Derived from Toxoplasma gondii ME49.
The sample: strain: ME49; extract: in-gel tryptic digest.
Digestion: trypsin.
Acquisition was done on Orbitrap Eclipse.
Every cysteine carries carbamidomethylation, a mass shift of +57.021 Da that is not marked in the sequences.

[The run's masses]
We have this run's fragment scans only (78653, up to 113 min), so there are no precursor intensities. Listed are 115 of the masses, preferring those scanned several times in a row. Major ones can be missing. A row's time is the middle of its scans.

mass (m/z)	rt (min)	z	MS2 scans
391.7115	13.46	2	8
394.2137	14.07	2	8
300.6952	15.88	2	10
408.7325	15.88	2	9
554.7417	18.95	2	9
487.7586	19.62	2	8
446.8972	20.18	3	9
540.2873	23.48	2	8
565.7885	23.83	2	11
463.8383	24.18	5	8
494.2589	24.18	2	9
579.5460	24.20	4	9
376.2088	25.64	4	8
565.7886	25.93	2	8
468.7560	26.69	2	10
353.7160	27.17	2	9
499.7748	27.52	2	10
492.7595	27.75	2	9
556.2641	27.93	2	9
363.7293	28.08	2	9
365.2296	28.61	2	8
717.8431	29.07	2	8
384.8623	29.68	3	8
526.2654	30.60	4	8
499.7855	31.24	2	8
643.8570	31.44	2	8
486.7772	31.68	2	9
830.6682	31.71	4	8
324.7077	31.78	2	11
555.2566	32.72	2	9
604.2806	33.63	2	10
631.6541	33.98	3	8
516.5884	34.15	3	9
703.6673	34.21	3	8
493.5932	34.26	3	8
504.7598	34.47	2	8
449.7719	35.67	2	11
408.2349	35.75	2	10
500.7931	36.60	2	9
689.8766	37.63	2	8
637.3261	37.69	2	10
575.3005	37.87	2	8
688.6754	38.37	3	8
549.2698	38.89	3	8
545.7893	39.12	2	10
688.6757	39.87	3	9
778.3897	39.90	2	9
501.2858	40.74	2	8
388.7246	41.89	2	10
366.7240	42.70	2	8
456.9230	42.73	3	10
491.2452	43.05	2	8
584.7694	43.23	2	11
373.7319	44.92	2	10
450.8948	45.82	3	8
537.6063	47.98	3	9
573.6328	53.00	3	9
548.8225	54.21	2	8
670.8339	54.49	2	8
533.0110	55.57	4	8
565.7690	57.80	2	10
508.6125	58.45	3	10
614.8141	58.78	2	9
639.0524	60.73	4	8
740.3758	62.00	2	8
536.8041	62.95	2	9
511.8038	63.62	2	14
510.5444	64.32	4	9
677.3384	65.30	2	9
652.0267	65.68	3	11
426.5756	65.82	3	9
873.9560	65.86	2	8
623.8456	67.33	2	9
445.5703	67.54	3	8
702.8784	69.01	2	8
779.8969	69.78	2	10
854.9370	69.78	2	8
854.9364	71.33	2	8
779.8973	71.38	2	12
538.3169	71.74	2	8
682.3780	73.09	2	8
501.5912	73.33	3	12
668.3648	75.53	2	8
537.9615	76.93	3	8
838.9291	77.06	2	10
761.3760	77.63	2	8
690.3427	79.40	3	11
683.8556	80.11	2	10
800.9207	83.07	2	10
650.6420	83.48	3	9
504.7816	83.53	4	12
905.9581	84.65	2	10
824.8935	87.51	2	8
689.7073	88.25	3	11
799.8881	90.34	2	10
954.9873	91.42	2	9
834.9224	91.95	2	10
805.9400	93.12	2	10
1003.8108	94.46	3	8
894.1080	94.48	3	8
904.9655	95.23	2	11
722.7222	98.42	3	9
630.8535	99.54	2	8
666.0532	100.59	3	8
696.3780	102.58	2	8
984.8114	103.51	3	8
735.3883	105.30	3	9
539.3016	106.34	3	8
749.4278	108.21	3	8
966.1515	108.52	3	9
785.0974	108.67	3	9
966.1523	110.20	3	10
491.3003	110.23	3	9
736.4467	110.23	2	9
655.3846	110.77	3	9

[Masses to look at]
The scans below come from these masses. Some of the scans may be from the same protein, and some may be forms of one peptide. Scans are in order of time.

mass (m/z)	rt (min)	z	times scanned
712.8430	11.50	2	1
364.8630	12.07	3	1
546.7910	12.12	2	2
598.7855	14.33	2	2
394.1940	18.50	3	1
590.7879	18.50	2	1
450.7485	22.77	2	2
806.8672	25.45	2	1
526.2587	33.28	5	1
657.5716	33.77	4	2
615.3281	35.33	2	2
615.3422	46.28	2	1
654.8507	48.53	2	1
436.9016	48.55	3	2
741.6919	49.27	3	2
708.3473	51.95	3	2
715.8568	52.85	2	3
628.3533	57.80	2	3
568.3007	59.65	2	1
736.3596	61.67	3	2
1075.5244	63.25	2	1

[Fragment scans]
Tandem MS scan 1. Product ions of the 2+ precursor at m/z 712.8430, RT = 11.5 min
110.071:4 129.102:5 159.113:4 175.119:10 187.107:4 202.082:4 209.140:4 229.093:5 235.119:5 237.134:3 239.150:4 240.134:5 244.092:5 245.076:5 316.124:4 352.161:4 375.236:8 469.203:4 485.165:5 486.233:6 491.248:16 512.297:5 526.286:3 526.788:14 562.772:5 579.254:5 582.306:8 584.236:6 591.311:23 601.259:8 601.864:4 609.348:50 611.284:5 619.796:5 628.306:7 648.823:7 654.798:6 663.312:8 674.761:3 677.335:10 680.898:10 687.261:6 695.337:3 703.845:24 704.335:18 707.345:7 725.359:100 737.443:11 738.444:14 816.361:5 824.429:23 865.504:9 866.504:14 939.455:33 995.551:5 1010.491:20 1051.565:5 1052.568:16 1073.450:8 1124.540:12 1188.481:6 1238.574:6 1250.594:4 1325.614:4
Match: VSNNADVPHSQEK
Probability: 99%
Protein: Myosin F (TGME49_278870, A0A125YRU2)
Assignments:
immonium H: 110.071
y1-H2O: 129.102
a2: 159.113
b2: 187.107
int. SN: 202.082
int. NN: 229.093
int. PH: 235.119
int. SNN: 316.124
b5-NH3: 469.203
b5: 486.233
y4: 491.248
y10(2+): 562.772
int. PHSQE: 579.254
b6-NH3: 584.236
b6: 601.259
y5-NH3: 611.284
y11(2+): 619.796
y5: 628.306
y12-NH3(2+): 654.798
y12(2+): 663.312
prec-H2O(2+): 703.845
prec-NH3(2+): 704.335
y6-H2O: 707.345
y6: 725.359
y7: 824.429
y8: 939.455
y9: 1010.491
y10: 1124.540
y11: 1238.574
y12: 1325.614

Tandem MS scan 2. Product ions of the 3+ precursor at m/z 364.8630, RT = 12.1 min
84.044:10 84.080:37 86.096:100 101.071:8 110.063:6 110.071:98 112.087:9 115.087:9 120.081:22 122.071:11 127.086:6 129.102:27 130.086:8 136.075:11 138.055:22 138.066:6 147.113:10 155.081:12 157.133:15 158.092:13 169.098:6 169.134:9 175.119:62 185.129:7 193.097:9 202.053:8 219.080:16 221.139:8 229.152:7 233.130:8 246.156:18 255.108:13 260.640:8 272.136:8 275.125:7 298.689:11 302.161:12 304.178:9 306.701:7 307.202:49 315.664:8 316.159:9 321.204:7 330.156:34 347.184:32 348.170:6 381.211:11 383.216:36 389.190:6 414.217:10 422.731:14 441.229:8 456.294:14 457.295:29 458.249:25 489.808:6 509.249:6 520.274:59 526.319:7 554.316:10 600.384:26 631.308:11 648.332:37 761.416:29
Match: LAM[Oxidation]LQHHAR
Probability: 99%
Protein: Myosin F (TGME49_278870, A0A125YRU2)
Assignments:
immonium Q-NH3: 84.044
immonium L/I: 86.096
immonium Q: 101.071
immonium H: 110.071
immonium R-NH3: 112.087
a2: 157.133
y1-NH3: 158.092
y1: 175.119
b2: 185.129
int. AM[Oxidation]: 219.080
y2: 246.156
y4(2+): 260.640
int. HH: 275.125
y5-NH3(2+): 316.159
y6(2+): 381.211
y3: 383.216
y4: 520.274
y5-NH3: 631.308
y5: 648.332
y6: 761.416

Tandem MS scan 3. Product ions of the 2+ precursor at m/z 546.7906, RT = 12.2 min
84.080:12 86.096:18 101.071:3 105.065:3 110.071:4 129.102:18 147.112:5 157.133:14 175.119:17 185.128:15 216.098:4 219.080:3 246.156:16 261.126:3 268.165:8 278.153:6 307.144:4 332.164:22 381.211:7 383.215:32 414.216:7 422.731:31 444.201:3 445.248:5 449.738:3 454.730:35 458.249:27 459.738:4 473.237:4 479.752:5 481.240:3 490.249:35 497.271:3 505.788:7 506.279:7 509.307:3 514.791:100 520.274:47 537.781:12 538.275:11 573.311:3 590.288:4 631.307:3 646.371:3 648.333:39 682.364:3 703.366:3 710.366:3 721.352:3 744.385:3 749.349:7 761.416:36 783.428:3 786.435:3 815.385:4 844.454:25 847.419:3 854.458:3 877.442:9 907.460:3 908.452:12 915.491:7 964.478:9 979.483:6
The same neutral mass as scan 2, in a different charge state and at about the same time. Recurring here: that scan's b2, y1, y2, y3, y4, y5, y6 and y6(2+).
Match: LAM[Oxidation]LQHHAR
Probability: 99%
Protein: Myosin F (TGME49_278870, A0A125YRU2)
Assignments:
immonium L/I: 86.096
immonium Q: 101.071
immonium H: 110.071
a2: 157.133
y1: 175.119
b2: 185.128
int. AM[Oxidation]: 219.080
y2: 246.156
int. M[Oxidation]L: 261.126
b3-CH4SO: 268.165
b3: 332.164
y6(2+): 381.211
y3: 383.215
y7-CH4SO(2+): 422.731
b4: 445.248
y7(2+): 454.730
y8-CH4SO(2+): 458.249
b8(2+): 459.738
y8(2+): 490.249
b5-CH4SO: 509.307
prec-CH4SO(2+): 514.791
y4: 520.274
prec-H2O(2+): 537.781
prec-NH3(2+): 538.275
b5: 573.311
y5-NH3: 631.307
b6-CH4SO: 646.371
y5: 648.333
b6: 710.366
y6-NH3: 744.385
y6: 761.416
b7-CH4SO: 783.428
y7-CH4SO: 844.454
b7: 847.419
b8-CH4SO: 854.458
y7: 908.452
y8-CH4SO: 915.491
y8: 979.483

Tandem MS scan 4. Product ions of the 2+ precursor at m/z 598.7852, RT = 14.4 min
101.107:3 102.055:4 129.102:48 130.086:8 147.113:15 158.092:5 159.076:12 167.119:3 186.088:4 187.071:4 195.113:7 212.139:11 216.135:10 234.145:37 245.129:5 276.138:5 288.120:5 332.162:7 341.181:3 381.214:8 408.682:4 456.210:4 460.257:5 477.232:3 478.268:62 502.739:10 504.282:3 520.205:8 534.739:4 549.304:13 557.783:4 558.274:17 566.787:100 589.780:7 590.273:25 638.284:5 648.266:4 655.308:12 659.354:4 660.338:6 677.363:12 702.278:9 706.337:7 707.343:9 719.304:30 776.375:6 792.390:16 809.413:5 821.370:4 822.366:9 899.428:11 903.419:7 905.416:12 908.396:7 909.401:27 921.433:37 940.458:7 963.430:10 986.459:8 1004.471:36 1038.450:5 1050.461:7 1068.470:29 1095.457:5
Match: KM[Oxidation]EDQAPFSK
Probability: 99%
Protein: Myosin F (TGME49_278870, A0A125YRU2)
Assignments:
a1: 101.107
immonium E: 102.055
y1-H2O: 129.102
y1-NH3: 130.086
y1: 147.113
b2-CH4SO: 212.139
y2-H2O: 216.135
y2: 234.145
int. PF: 245.129
b2: 276.138
int. PFS: 332.162
b3-CH4SO: 341.181
y3: 381.214
b7(2+): 408.682
b4-CH4SO: 456.210
y4-H2O: 460.257
y4: 478.268
y9-CH4SO(2+): 502.739
b4: 520.205
y9(2+): 534.739
y5: 549.304
prec-CH4SO(2+): 566.787
prec-H2O(2+): 589.780
prec-NH3(2+): 590.273
b5: 648.266
b6-CH4SO: 655.308
y6-H2O: 659.354
y6-NH3: 660.338
y6: 677.363
b6-NH3: 702.278
b6: 719.304
y7: 792.390
b8-CH4SO: 899.428
y8-H2O: 903.419
y8: 921.433
b8: 963.430
b9-CH4SO: 986.459
y9-CH4SO: 1004.471
b9: 1050.461
y9: 1068.470
Likely interfering peptide: TGESDSDDLTR, charge 2, m/z 598.26; its peaks: b2 159.076, b3 288.120, y4 504.282, y6 706.337, y7 821.370, y8 908.396

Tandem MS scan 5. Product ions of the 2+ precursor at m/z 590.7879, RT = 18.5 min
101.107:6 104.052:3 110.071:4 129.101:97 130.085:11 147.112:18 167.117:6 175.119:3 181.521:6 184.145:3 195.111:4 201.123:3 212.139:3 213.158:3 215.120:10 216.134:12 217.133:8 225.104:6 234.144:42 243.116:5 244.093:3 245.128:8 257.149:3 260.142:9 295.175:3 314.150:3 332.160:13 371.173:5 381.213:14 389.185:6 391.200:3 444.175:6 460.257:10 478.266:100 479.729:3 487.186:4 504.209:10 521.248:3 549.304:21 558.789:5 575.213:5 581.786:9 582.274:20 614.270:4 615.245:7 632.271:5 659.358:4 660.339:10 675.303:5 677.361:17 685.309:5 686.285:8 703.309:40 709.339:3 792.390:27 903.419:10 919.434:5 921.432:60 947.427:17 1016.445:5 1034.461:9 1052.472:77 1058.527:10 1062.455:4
Against scan 4, this peptide measures about 15.99 Da lighter. Recurring here: scan 4's y1, y2, y3, y4, y5, y6, y7 and y8. Shifted by that mass: that scan's b2 to 260.142, b4 to 504.209, b5 to 632.271, b6 to 703.309, b8 to 947.427.
Match: KMEDQAPFSK
Probability: 99%
Protein: Myosin F (TGME49_278870, A0A125YRU2)
Assignments:
a1: 101.107
immonium M: 104.052
y1-H2O: 129.101
y1-NH3: 130.085
y1: 147.112
y2-H2O: 216.134
int. PF-CO: 217.133
y2: 234.144
b2-NH3: 243.116
int. DQ: 244.093
int. PF: 245.128
b2: 260.142
int. PFS-H2O: 314.150
int. PFS: 332.160
b3-H2O: 371.173
y3: 381.213
b3: 389.185
int. EDQA: 444.175
y4-H2O: 460.257
y4: 478.266
b4-NH3: 487.186
b4: 504.209
y5: 549.304
prec-H2O(2+): 581.786
prec-NH3(2+): 582.274
b5-NH3: 615.245
b5: 632.271
y6-NH3: 660.339
y6: 677.361
b6-NH3: 686.285
b6: 703.309
y7: 792.390
y8-H2O: 903.419
a8: 919.434
y8: 921.432
b8: 947.427
b9-H2O: 1016.445
b9: 1034.461
y9: 1052.472

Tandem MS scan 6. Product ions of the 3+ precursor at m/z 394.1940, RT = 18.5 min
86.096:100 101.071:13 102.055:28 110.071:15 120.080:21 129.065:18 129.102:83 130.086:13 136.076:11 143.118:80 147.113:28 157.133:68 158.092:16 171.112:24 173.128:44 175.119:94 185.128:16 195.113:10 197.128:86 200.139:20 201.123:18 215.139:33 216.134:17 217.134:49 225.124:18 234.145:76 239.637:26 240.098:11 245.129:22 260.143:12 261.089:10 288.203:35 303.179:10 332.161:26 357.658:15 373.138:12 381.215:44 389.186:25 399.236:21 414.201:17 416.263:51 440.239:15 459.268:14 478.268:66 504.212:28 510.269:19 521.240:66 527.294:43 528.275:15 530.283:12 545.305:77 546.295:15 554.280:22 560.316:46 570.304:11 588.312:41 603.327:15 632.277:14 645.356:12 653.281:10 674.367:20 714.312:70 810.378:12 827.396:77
Same neutral mass as scan 5, at another charge and at about the same time. Recurring here: that scan's b2, b3, b4, b5, y1, y2, y3 and y4.
Match: KMEDQAPFSK
Probability: 99%
Protein: Myosin F (TGME49_278870, A0A125YRU2)
Assignments:
immonium Q: 101.071
immonium E: 102.055
immonium F: 120.080
y1-H2O: 129.102
y1-NH3: 130.086
y1: 147.113
y2-H2O: 216.134
y2: 234.145
y4(2+): 239.637
b2: 260.143
y3: 381.215
b3: 389.186
y4: 478.268
b4: 504.212
b5: 632.277
Likely interfering peptide: AVAILCNHQR, charge 3, m/z 394.55; its peaks: b2 171.112, y1 175.119, y2 303.179, y3 440.239, y4 554.280, y5 714.312, y6 827.396

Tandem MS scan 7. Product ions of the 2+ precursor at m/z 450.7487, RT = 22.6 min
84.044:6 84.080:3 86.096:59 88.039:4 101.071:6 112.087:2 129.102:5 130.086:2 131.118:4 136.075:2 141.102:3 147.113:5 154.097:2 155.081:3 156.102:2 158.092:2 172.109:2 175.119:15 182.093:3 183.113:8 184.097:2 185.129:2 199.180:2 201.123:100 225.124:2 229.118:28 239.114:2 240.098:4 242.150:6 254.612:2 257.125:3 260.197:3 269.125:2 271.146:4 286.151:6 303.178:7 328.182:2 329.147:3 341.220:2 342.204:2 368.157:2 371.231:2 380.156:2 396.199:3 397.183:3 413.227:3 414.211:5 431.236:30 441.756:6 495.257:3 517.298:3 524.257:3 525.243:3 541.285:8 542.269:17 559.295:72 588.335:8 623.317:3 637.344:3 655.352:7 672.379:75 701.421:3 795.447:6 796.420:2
Match: DLLQQQR
Probability: 99%
Protein: Myosin F (TGME49_278870, A0A125YRU2)
Assignments:
immonium Q-NH3: 84.044
immonium L/I: 86.096
a1: 88.039
immonium Q: 101.071
immonium R-NH3: 112.087
y1-NH3: 158.092
y1: 175.119
a2: 201.123
b2: 229.118
int. LQ: 242.150
int. QQ: 257.125
y2-NH3: 286.151
y2: 303.178
y5-NH3(2+): 328.182
b3: 342.204
y3-H2O: 413.227
y3-NH3: 414.211
y3: 431.236
y4-H2O: 541.285
y4-NH3: 542.269
y4: 559.295
y5-NH3: 655.352
y5: 672.379

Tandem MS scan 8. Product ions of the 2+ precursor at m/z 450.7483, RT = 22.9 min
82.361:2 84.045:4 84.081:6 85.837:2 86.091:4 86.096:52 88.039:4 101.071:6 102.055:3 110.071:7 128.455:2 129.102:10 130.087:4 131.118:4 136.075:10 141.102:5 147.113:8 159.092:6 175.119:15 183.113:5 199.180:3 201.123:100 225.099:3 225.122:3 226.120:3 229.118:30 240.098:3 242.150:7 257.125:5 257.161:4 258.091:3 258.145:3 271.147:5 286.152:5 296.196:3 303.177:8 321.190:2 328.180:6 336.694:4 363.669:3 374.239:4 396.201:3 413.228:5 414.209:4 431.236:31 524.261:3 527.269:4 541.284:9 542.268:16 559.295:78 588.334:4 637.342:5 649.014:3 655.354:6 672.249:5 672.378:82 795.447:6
Same precursor as scan 7 and at about the same time. Shared peaks include that scan's b2, y1, y2, y3, y4 and y5.
Match: DLLQQQR
Probability: 99%
Protein: Myosin F (TGME49_278870, A0A125YRU2)
Assignments:
immonium Q-NH3: 84.045
immonium L/I: 86.096
a1: 88.039
immonium Q: 101.071
y1: 175.119
a2: 201.123
b2: 229.118
int. LQ: 242.150
int. QQ: 257.125
y2-NH3: 286.152
y2: 303.177
y5-NH3(2+): 328.180
y5(2+): 336.694
y3-H2O: 413.228
y3-NH3: 414.209
y3: 431.236
y4-H2O: 541.284
y4-NH3: 542.268
y4: 559.295
y5-NH3: 655.354
y5: 672.378

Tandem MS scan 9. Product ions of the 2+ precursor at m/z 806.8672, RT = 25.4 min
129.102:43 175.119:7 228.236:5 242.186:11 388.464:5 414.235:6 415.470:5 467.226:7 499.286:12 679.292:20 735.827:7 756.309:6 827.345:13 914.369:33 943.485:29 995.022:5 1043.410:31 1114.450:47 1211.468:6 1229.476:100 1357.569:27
Match: AALKDAESACEYER
Probability: 99%
Protein: Myosin F (TGME49_278870, A0A125YRU2)
Assignments:
y1: 175.119
int. LK: 242.186
y3: 467.226
b5: 499.286
y11(2+): 679.292
y12(2+): 735.827
y6: 827.345
y7: 914.369
y8: 1043.410
y9: 1114.450
y10-H2O: 1211.468
y10: 1229.476
y11: 1357.569

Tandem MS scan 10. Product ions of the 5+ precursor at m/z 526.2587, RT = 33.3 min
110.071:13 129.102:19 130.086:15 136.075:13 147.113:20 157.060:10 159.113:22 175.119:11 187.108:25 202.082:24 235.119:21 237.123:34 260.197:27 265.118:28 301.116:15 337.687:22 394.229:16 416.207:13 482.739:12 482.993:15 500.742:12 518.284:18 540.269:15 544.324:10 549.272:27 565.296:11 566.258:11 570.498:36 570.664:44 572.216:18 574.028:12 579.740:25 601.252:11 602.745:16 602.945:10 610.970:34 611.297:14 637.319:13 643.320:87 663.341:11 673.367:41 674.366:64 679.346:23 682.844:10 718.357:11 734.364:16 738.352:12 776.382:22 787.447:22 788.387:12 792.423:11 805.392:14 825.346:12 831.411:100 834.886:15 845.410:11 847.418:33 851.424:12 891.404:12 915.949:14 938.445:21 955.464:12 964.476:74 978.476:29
Match: VSNNADVPHSQEKDKFPTDEELK
Probability: 99%
Protein: Myosin F (TGME49_278870, A0A125YRU2)
Assignments:
immonium H: 110.071
y1-H2O: 129.102
y1-NH3: 130.086
y1: 147.113
a2: 159.113
b2: 187.108
int. SN: 202.082
int. PH: 235.119
y2: 260.197
int. NAD: 301.116
y7(2+): 416.207
y4: 518.284
b11-H2O(2+): 566.258
int. PTDEE: 572.216
b6: 601.252
y15(3+): 610.970
y10(2+): 611.297
y16(3+): 643.320
y6: 734.364
y19(3+): 738.352
y20(3+): 776.382
y7: 831.411
y14(2+): 847.418
y15(2+): 915.949
b17-H2O(2+): 938.445
y16-H2O(2+): 955.464
y16(2+): 964.476
y8: 978.476

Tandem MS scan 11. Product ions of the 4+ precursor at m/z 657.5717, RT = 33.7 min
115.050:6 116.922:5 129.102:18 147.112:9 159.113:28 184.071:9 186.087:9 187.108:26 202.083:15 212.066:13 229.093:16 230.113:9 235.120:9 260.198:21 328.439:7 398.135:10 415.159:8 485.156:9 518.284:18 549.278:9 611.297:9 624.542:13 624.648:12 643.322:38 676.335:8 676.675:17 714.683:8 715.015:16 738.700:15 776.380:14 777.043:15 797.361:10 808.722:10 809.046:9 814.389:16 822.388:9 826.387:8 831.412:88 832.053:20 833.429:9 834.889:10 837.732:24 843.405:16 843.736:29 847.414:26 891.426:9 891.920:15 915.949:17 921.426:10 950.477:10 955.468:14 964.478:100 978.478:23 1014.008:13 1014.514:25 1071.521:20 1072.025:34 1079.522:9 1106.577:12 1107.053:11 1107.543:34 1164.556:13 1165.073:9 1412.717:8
The same neutral mass as scan 10, in a different charge state and at about the same time. Recurring here: scan 10's y7, y8, y10(2+), y14(2+), y15(2+), y16(2+), y16(3+) and y20(3+).
Match: VSNNADVPHSQEKDKFPTDEELK
Probability: 99%
Protein: Myosin F (TGME49_278870, A0A125YRU2)
Assignments:
y1-H2O: 129.102
y1: 147.112
a2: 159.113
int. SN-H2O: 184.071
int. NA: 186.087
b2: 187.108
int. SN: 202.083
int. NN: 229.093
int. PH: 235.120
y2: 260.198
int. NNAD: 415.159
y4: 518.284
y10(2+): 611.297
y16(3+): 643.322
y17(3+): 676.335
y17(3+) iso1: 676.675
y18(3+): 714.683
y18(3+) iso1: 715.015
y20(3+): 776.380
y21(3+): 814.389
y7: 831.412
y22(3+): 843.405
y22(3+) iso1: 843.736
y14(2+): 847.414
y15(2+): 915.949
y16-H2O(2+): 955.468
y16(2+): 964.478
y8: 978.478
y17(2+): 1014.008
y17(2+) iso1: 1014.514
y18(2+): 1071.521
y18(2+) iso1: 1072.025
y9: 1106.577
y19(2+): 1107.053

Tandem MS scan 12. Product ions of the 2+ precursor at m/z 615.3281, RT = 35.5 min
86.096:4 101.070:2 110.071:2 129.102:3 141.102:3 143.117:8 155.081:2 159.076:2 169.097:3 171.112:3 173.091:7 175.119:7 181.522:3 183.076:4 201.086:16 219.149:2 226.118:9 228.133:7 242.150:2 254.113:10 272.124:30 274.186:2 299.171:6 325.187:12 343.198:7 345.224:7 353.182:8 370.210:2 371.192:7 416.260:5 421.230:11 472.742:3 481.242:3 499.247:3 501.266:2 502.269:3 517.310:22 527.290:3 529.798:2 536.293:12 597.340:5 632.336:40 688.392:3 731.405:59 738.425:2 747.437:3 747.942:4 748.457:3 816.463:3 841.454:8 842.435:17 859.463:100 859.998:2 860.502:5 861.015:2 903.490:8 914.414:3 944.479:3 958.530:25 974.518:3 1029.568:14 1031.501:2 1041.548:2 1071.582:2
Match: EAAVQVDTAAVR
Probability: 99%
Protein: Myosin F (TGME49_278870, A0A125YRU2)
Assignments:
immonium Q: 101.070
int. AV-CO: 143.117
int. AV: 171.112
a2: 173.091
y1: 175.119
b2-H2O: 183.076
b2: 201.086
int. VQ: 228.133
int. AAV: 242.150
b3-H2O: 254.113
b3: 272.124
y2: 274.186
int. AVQ: 299.171
a4: 343.198
y3: 345.224
b4-H2O: 353.182
int. AAVQ: 370.210
b4: 371.192
y4: 416.260
y8-H2O(2+): 421.230
b5-H2O: 481.242
b5: 499.247
y5: 517.310
y6: 632.336
y7: 731.405
y8-H2O: 841.454
y8-NH3: 842.435
y8: 859.463
y9: 958.530
y10: 1029.568

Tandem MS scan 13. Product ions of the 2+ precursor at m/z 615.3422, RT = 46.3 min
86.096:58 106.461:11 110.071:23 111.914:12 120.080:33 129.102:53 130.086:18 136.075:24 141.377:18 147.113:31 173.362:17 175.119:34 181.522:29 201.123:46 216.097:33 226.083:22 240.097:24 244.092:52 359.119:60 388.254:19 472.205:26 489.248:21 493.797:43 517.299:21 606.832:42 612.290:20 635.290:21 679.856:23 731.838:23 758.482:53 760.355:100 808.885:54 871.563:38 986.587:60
Match: NEDLLKEIQK
Probability: 99%
Protein: Myosin F (TGME49_278870, A0A125YRU2)
Assignments:
immonium L/I: 86.096
y1-H2O: 129.102
y1-NH3: 130.086
y1: 147.113
a2: 216.097
b2-H2O: 226.083
b2: 244.092
b3: 359.119
y3: 388.254
b4: 472.205
y8(2+): 493.797
y4: 517.299
prec-NH3(2+): 606.832
y6: 758.482
y7: 871.563
y8: 986.587

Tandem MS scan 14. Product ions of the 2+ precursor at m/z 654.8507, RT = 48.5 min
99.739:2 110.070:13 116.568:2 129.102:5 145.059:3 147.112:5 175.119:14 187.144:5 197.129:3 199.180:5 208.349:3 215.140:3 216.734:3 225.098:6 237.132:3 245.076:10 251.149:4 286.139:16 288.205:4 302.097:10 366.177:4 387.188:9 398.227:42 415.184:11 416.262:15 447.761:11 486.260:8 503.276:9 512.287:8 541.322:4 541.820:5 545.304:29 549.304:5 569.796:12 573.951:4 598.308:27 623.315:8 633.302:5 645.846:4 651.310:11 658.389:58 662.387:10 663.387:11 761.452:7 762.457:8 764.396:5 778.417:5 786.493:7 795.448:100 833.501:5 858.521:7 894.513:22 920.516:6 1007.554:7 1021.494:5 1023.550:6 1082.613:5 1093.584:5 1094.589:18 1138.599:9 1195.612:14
Match: LGDEVHLEQLR
Probability: 99%
Protein: Myosin F (TGME49_278870, A0A125YRU2)
Assignments:
immonium H: 110.070
y1: 175.119
int. DE: 245.076
int. HL: 251.149
b3: 286.139
y2: 288.205
int. GDE: 302.097
int. EVH: 366.177
a4: 387.188
y6(2+): 398.227
b4: 415.184
y3: 416.262
y7(2+): 447.761
y8-H2O(2+): 503.276
y8(2+): 512.287
y4: 545.304
y9(2+): 569.796
y10(2+): 598.308
a6: 623.315
b6-H2O: 633.302
prec-H2O(2+): 645.846
b6: 651.310
y5: 658.389
b7: 764.396
y6-NH3: 778.417
y6: 795.448
y7: 894.513
b9: 1021.494
y8: 1023.550
y9: 1138.599
y10: 1195.612

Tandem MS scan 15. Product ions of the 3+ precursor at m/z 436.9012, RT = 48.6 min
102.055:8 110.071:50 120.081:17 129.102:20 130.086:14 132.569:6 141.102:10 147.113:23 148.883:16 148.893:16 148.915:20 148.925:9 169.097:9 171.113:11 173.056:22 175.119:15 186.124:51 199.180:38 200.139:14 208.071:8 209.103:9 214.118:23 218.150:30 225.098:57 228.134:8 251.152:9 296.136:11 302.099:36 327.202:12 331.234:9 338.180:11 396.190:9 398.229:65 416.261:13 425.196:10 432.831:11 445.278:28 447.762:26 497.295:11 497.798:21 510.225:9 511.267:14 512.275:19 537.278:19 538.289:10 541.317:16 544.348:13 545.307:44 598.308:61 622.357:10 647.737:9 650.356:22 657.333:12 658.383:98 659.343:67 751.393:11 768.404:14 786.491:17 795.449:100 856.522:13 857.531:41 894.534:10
Same neutral mass as scan 14, at another charge and at about the same time. Shared peaks include scan 14's y1, y3, y4, y5, y6, y6(2+), y7(2+) and y10(2+).
Match: LGDEVHLEQLR
Probability: 99%
Protein: Myosin F (TGME49_278870, A0A125YRU2)
Assignments:
immonium E: 102.055
immonium H: 110.071
b2: 171.113
y1: 175.119
int. GDE: 302.099
y6(2+): 398.229
y3: 416.261
y7(2+): 447.762
y4: 545.307
y10(2+): 598.308
y5: 658.383
y6: 795.449
Likely interfering peptide: LISHAGALVNLAK, charge 3, m/z 436.27; its peaks: y1 147.113, y2 218.150, y3 331.234, y4 445.278, y5 544.348, y9 856.522

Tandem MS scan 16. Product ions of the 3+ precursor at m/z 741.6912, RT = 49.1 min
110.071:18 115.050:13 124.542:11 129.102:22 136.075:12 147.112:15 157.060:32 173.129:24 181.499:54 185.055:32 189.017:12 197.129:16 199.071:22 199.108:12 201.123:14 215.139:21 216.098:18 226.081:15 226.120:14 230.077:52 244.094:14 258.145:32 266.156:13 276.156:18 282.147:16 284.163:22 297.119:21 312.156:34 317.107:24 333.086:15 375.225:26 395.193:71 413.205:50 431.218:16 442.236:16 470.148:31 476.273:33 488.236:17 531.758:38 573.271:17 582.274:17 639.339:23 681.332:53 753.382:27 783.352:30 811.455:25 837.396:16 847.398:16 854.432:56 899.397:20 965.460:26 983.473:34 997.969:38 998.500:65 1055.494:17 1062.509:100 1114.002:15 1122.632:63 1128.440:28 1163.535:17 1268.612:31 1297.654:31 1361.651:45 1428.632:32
Match: ESLTVGSSTPTTPQM[Oxidation]TFGTHK
Probability: 90%
Protein: Myosin F (TGME49_278870, A0A125YRU2)
Assignments:
immonium H: 110.071
y1-H2O: 129.102
y1: 147.112
b2-H2O: 199.071
int. TVG: 258.145
b3-H2O: 312.156
b4-H2O: 413.205
b4: 431.218
y4: 442.236
y9(2+): 531.758
y10-H2O(2+): 573.271
y10(2+): 582.274
y12(2+): 681.332
y7: 837.396
y16(2+): 847.398
y8: 965.460
y9: 1062.509
y10: 1163.535
y12-CH4SO: 1297.654
y12: 1361.651

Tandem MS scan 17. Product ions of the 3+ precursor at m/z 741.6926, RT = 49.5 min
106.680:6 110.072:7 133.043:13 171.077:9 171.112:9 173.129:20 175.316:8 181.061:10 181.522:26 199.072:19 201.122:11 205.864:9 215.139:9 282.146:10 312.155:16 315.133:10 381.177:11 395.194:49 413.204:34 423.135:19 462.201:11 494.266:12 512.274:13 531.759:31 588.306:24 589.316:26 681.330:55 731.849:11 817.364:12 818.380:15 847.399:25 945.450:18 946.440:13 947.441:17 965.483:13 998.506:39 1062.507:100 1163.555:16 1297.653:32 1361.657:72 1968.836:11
Same precursor as scan 16 and at about the same time. The peaks in common include that scan's y9, y9(2+), y10, y12, y12(2+) and y16(2+).
Match: ESLTVGSSTPTTPQM[Oxidation]TFGTHK
Probability: 90%
Protein: Myosin F (TGME49_278870, A0A125YRU2)
Assignments:
immonium H: 110.072
int. SL-CO: 173.129
b2-H2O: 199.072
int. SL: 201.122
int. LT: 215.139
b3-H2O: 312.155
b4-H2O: 413.204
b5-H2O: 512.274
y9(2+): 531.759
y5: 589.316
y12(2+): 681.330
y13(2+): 731.849
y16(2+): 847.399
y9-CH4SO: 998.506
y9: 1062.507
y10: 1163.555
y12-CH4SO: 1297.653
y12: 1361.657

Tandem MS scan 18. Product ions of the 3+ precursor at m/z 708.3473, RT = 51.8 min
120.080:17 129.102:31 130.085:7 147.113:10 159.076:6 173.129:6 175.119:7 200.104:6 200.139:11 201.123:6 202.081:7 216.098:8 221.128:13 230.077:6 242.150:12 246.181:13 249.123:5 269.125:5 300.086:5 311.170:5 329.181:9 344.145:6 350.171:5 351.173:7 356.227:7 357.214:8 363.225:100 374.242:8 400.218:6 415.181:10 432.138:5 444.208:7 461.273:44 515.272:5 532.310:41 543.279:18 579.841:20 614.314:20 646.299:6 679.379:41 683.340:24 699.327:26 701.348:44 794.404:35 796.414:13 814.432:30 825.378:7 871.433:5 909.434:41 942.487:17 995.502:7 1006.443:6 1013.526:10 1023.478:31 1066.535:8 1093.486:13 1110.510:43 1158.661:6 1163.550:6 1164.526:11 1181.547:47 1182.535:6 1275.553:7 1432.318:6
Match: AKEDVASLQASNDDFASQVK
Probability: 99%
Protein: Myosin F (TGME49_278870, A0A125YRU2)
Assignments:
immonium F: 120.080
y1-H2O: 129.102
y1-NH3: 130.085
y1: 147.113
int. AS: 159.076
int. SL-CO: 173.129
int. QA: 200.104
b2: 200.139
int. SL: 201.123
int. SN: 202.081
int. SQ: 216.098
int. ND: 230.077
int. LQ: 242.150
y2: 246.181
b3-H2O: 311.170
b3: 329.181
int. EDV: 344.145
b7(2+): 351.173
y3-H2O: 356.227
y3-NH3: 357.214
y3: 374.242
int. ASLQ: 400.218
int. EDVA: 415.181
int. SNDD: 432.138
b4: 444.208
y4: 461.273
y5: 532.310
b5: 543.279
b6: 614.314
y12-H2O(2+): 646.299
y6: 679.379
b7-H2O: 683.340
b7: 701.348
y7: 794.404
b8-H2O: 796.414
b8: 814.432
y8: 909.434
b9: 942.487
y9-NH3: 1006.443
b10: 1013.526
y9: 1023.478
y10-NH3: 1093.486
y10: 1110.510
y11-NH3: 1164.526
y11: 1181.547

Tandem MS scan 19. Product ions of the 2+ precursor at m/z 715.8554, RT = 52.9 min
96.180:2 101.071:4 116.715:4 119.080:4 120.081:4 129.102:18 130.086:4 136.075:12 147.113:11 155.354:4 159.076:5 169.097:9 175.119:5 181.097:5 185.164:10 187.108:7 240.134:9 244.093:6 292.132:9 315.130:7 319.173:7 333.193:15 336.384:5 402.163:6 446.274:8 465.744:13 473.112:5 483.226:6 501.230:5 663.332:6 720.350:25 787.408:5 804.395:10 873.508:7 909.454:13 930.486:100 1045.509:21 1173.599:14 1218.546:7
Match: VSAQDPLGACISGR
Probability: 99%
Protein: Myosin F (TGME49_278870, A0A125YRU2)
Assignments:
immonium Q: 101.071
int. SA: 159.076
b2-H2O: 169.097
y1: 175.119
b2: 187.108
b3-H2O: 240.134
int. QD: 244.093
int. AQD: 315.130
y3: 319.173
int. SAQD: 402.163
y9(2+): 465.744
b5-H2O: 483.226
b5: 501.230
y6: 663.332
y7: 720.350
y9: 930.486
y10: 1045.509

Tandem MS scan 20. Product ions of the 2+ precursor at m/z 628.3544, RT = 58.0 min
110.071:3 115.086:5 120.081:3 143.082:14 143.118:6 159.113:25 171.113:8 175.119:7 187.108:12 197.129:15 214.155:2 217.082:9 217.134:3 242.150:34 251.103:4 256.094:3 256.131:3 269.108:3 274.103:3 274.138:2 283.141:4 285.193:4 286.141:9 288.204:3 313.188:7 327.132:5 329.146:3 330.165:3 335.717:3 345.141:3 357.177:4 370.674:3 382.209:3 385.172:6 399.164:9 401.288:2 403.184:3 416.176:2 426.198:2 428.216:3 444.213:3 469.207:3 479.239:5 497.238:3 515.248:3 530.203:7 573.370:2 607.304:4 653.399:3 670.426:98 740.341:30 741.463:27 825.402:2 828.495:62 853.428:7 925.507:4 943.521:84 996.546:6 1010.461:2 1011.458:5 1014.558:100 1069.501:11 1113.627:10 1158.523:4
Match: AAVADSAPTALLR
Probability: 99%
Protein: Myosin F (TGME49_278870, A0A125YRU2)
Assignments:
a2: 115.086
b2: 143.082
int. AV-CO: 143.118
int. AV: 171.113
y1: 175.119
a3: 214.155
b3: 242.150
int. ADS-H2O: 256.094
int. SAP: 256.131
int. ADS: 274.103
a4: 285.193
int. VAD: 286.141
y2: 288.204
b4: 313.188
y6(2+): 335.717
int. ADSA: 345.141
int. AVAD: 357.177
y3: 401.288
b5: 428.216
b6-H2O: 497.238
b6: 515.248
y5: 573.370
y6-NH3: 653.399
y6: 670.426
y7: 741.463
y8: 828.495
y9-H2O: 925.507
y9: 943.521
y10-H2O: 996.546
y10: 1014.558
y11: 1113.627

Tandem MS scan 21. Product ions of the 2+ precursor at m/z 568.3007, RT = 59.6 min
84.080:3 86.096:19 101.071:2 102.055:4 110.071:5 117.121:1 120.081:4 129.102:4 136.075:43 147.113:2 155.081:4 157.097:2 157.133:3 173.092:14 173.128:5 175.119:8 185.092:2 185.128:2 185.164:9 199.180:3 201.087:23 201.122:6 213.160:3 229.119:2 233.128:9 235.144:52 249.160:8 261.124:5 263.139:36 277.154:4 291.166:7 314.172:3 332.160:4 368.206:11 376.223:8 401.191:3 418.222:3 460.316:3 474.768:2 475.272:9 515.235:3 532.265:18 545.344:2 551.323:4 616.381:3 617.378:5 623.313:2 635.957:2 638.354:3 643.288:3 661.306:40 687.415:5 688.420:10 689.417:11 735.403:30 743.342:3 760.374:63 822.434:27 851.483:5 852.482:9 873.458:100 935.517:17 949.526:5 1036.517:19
Match: VYLVENGWR
Probability: 99%
Protein: Myosin F (TGME49_278870, A0A125YRU2)
Assignments:
immonium L/I: 86.096
immonium E: 102.055
immonium Y: 136.075
y1: 175.119
int. LV-CO: 185.164
int. VE-CO: 201.122
int. LV: 213.160
int. VE: 229.119
a2: 235.144
int. YL-CO: 249.160
b2: 263.139
int. YL: 277.154
b3: 376.223
y3-NH3: 401.191
y3: 418.222
y4-NH3: 515.235
y4: 532.265
y5-H2O: 643.288
y5: 661.306
y6-NH3: 743.342
y6: 760.374
y7: 873.458
y8: 1036.517

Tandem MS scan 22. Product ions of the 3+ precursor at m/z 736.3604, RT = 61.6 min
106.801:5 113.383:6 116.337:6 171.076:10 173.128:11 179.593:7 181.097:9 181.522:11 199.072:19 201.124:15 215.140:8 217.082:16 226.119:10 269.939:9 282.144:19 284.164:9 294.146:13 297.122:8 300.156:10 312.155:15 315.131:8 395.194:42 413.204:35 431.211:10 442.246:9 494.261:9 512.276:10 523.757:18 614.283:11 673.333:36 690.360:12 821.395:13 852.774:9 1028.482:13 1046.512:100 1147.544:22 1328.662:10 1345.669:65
Compared with scan 16, the neutral mass is about 15.99 Da lighter. Recurring here: that scan's b4 and y4. Moved by the same mass, divided by the ion's charge: scan 16's y7 to 821.395, y9 to 1046.512, y9(2+) to 523.757, y10 to 1147.544, y12 to 1345.669.
Match: ESLTVGSSTPTTPQMTFGTHK
Probability: 90%
Protein: Myosin F (TGME49_278870, A0A125YRU2)
Assignments:
int. SL-CO: 173.128
b2-H2O: 199.072
int. SL: 201.124
int. LT: 215.140
b2: 217.082
int. PQ: 226.119
int. TPT-H2O: 282.144
int. TPT: 300.156
b3-H2O: 312.155
b4-H2O: 413.204
b4: 431.211
y4: 442.246
b5-H2O: 512.276
y9(2+): 523.757
y12(2+): 673.333
y6: 690.360
y7: 821.395
y9-H2O: 1028.482
y9: 1046.512
y10: 1147.544
y12: 1345.669

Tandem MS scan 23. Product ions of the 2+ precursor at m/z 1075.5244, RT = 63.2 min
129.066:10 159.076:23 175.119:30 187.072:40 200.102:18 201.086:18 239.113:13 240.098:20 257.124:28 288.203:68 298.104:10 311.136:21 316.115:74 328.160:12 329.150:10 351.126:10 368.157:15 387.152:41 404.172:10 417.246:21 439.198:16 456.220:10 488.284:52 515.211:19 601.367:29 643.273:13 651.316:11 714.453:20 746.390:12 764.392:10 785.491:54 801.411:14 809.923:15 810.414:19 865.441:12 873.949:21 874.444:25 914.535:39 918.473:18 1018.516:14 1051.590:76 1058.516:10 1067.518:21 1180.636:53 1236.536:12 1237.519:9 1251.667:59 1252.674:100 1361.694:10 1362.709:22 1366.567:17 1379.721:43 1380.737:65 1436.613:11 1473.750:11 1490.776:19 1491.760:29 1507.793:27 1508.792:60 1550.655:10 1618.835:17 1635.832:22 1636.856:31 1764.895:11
Match: DAEAQQQQAEHEALIAELR
Probability: 99%
Protein: Myosin F (TGME49_278870, A0A125YRU2)
Assignments:
a2: 159.076
y1: 175.119
b2: 187.072
int. AQ: 200.102
int. AE: 201.086
int. QQ: 257.124
y2: 288.203
b3-H2O: 298.104
b3: 316.115
int. AQQ: 328.160
b4: 387.152
y3: 417.246
int. AQQQ: 456.220
y4: 488.284
b5: 515.211
y5: 601.367
b6: 643.273
y6: 714.453
y7: 785.491
y14-NH3(2+): 809.923
y15-NH3(2+): 873.949
y15-NH3(2+) iso1: 874.444
y8: 914.535
y9: 1051.590
y10: 1180.636
b11: 1236.536
y11: 1251.667
y12-NH3: 1362.709
y12: 1379.721
b13: 1436.613
y13-NH3: 1490.776
y13: 1507.793
y14-NH3: 1618.835
y14: 1635.832

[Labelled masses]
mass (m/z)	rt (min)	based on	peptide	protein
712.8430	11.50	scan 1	VSNNADVPHSQEK	Myosin F (A0A125YRU2)
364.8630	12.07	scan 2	LAM[Oxidation]LQHHAR	Myosin F (A0A125YRU2)
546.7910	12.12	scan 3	LAM[Oxidation]LQHHAR	Myosin F (A0A125YRU2)
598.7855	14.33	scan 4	KM[Oxidation]EDQAPFSK	Myosin F (A0A125YRU2)
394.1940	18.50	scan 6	KMEDQAPFSK	Myosin F (A0A125YRU2)
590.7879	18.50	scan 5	KMEDQAPFSK	Myosin F (A0A125YRU2)
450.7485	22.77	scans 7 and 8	DLLQQQR	Myosin F (A0A125YRU2)
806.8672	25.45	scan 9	AALKDAESACEYER	Myosin F (A0A125YRU2)
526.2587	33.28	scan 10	VSNNADVPHSQEKDKFPTDEELK	Myosin F (A0A125YRU2)
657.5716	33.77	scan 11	VSNNADVPHSQEKDKFPTDEELK	Myosin F (A0A125YRU2)
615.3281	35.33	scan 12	EAAVQVDTAAVR	Myosin F (A0A125YRU2)
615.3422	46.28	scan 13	NEDLLKEIQK	Myosin F (A0A125YRU2)
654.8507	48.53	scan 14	LGDEVHLEQLR	Myosin F (A0A125YRU2)
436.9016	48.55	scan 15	LGDEVHLEQLR	Myosin F (A0A125YRU2)
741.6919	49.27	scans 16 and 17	ESLTVGSSTPTTPQM[Oxidation]TFGTHK	Myosin F (A0A125YRU2)
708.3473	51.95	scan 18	AKEDVASLQASNDDFASQVK	Myosin F (A0A125YRU2)
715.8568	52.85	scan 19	VSAQDPLGACISGR	Myosin F (A0A125YRU2)
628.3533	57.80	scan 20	AAVADSAPTALLR	Myosin F (A0A125YRU2)
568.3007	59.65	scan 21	VYLVENGWR	Myosin F (A0A125YRU2)
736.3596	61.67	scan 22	ESLTVGSSTPTTPQMTFGTHK	Myosin F (A0A125YRU2)
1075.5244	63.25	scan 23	DAEAQQQQAEHEALIAELR	Myosin F (A0A125YRU2)

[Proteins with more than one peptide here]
- Scans 1, 2, 3, 4, 5, 6, 7, 8, 9, 10, 11, 12, 13, 14, 15, 16, 17, 18, 19, 20, 21, 22 and 23: 15 peptides of Myosin F (TGME49_278870, A0A125YRU2). These scans cover residues 1033-1042, 1050-1069, 1073-1093, 1096-1118, 1128-1160, 1192-1204, 1275-1285, 1289-1298, 1377-1399, 1404-1415 and 1447-1462 of its 1953 residues.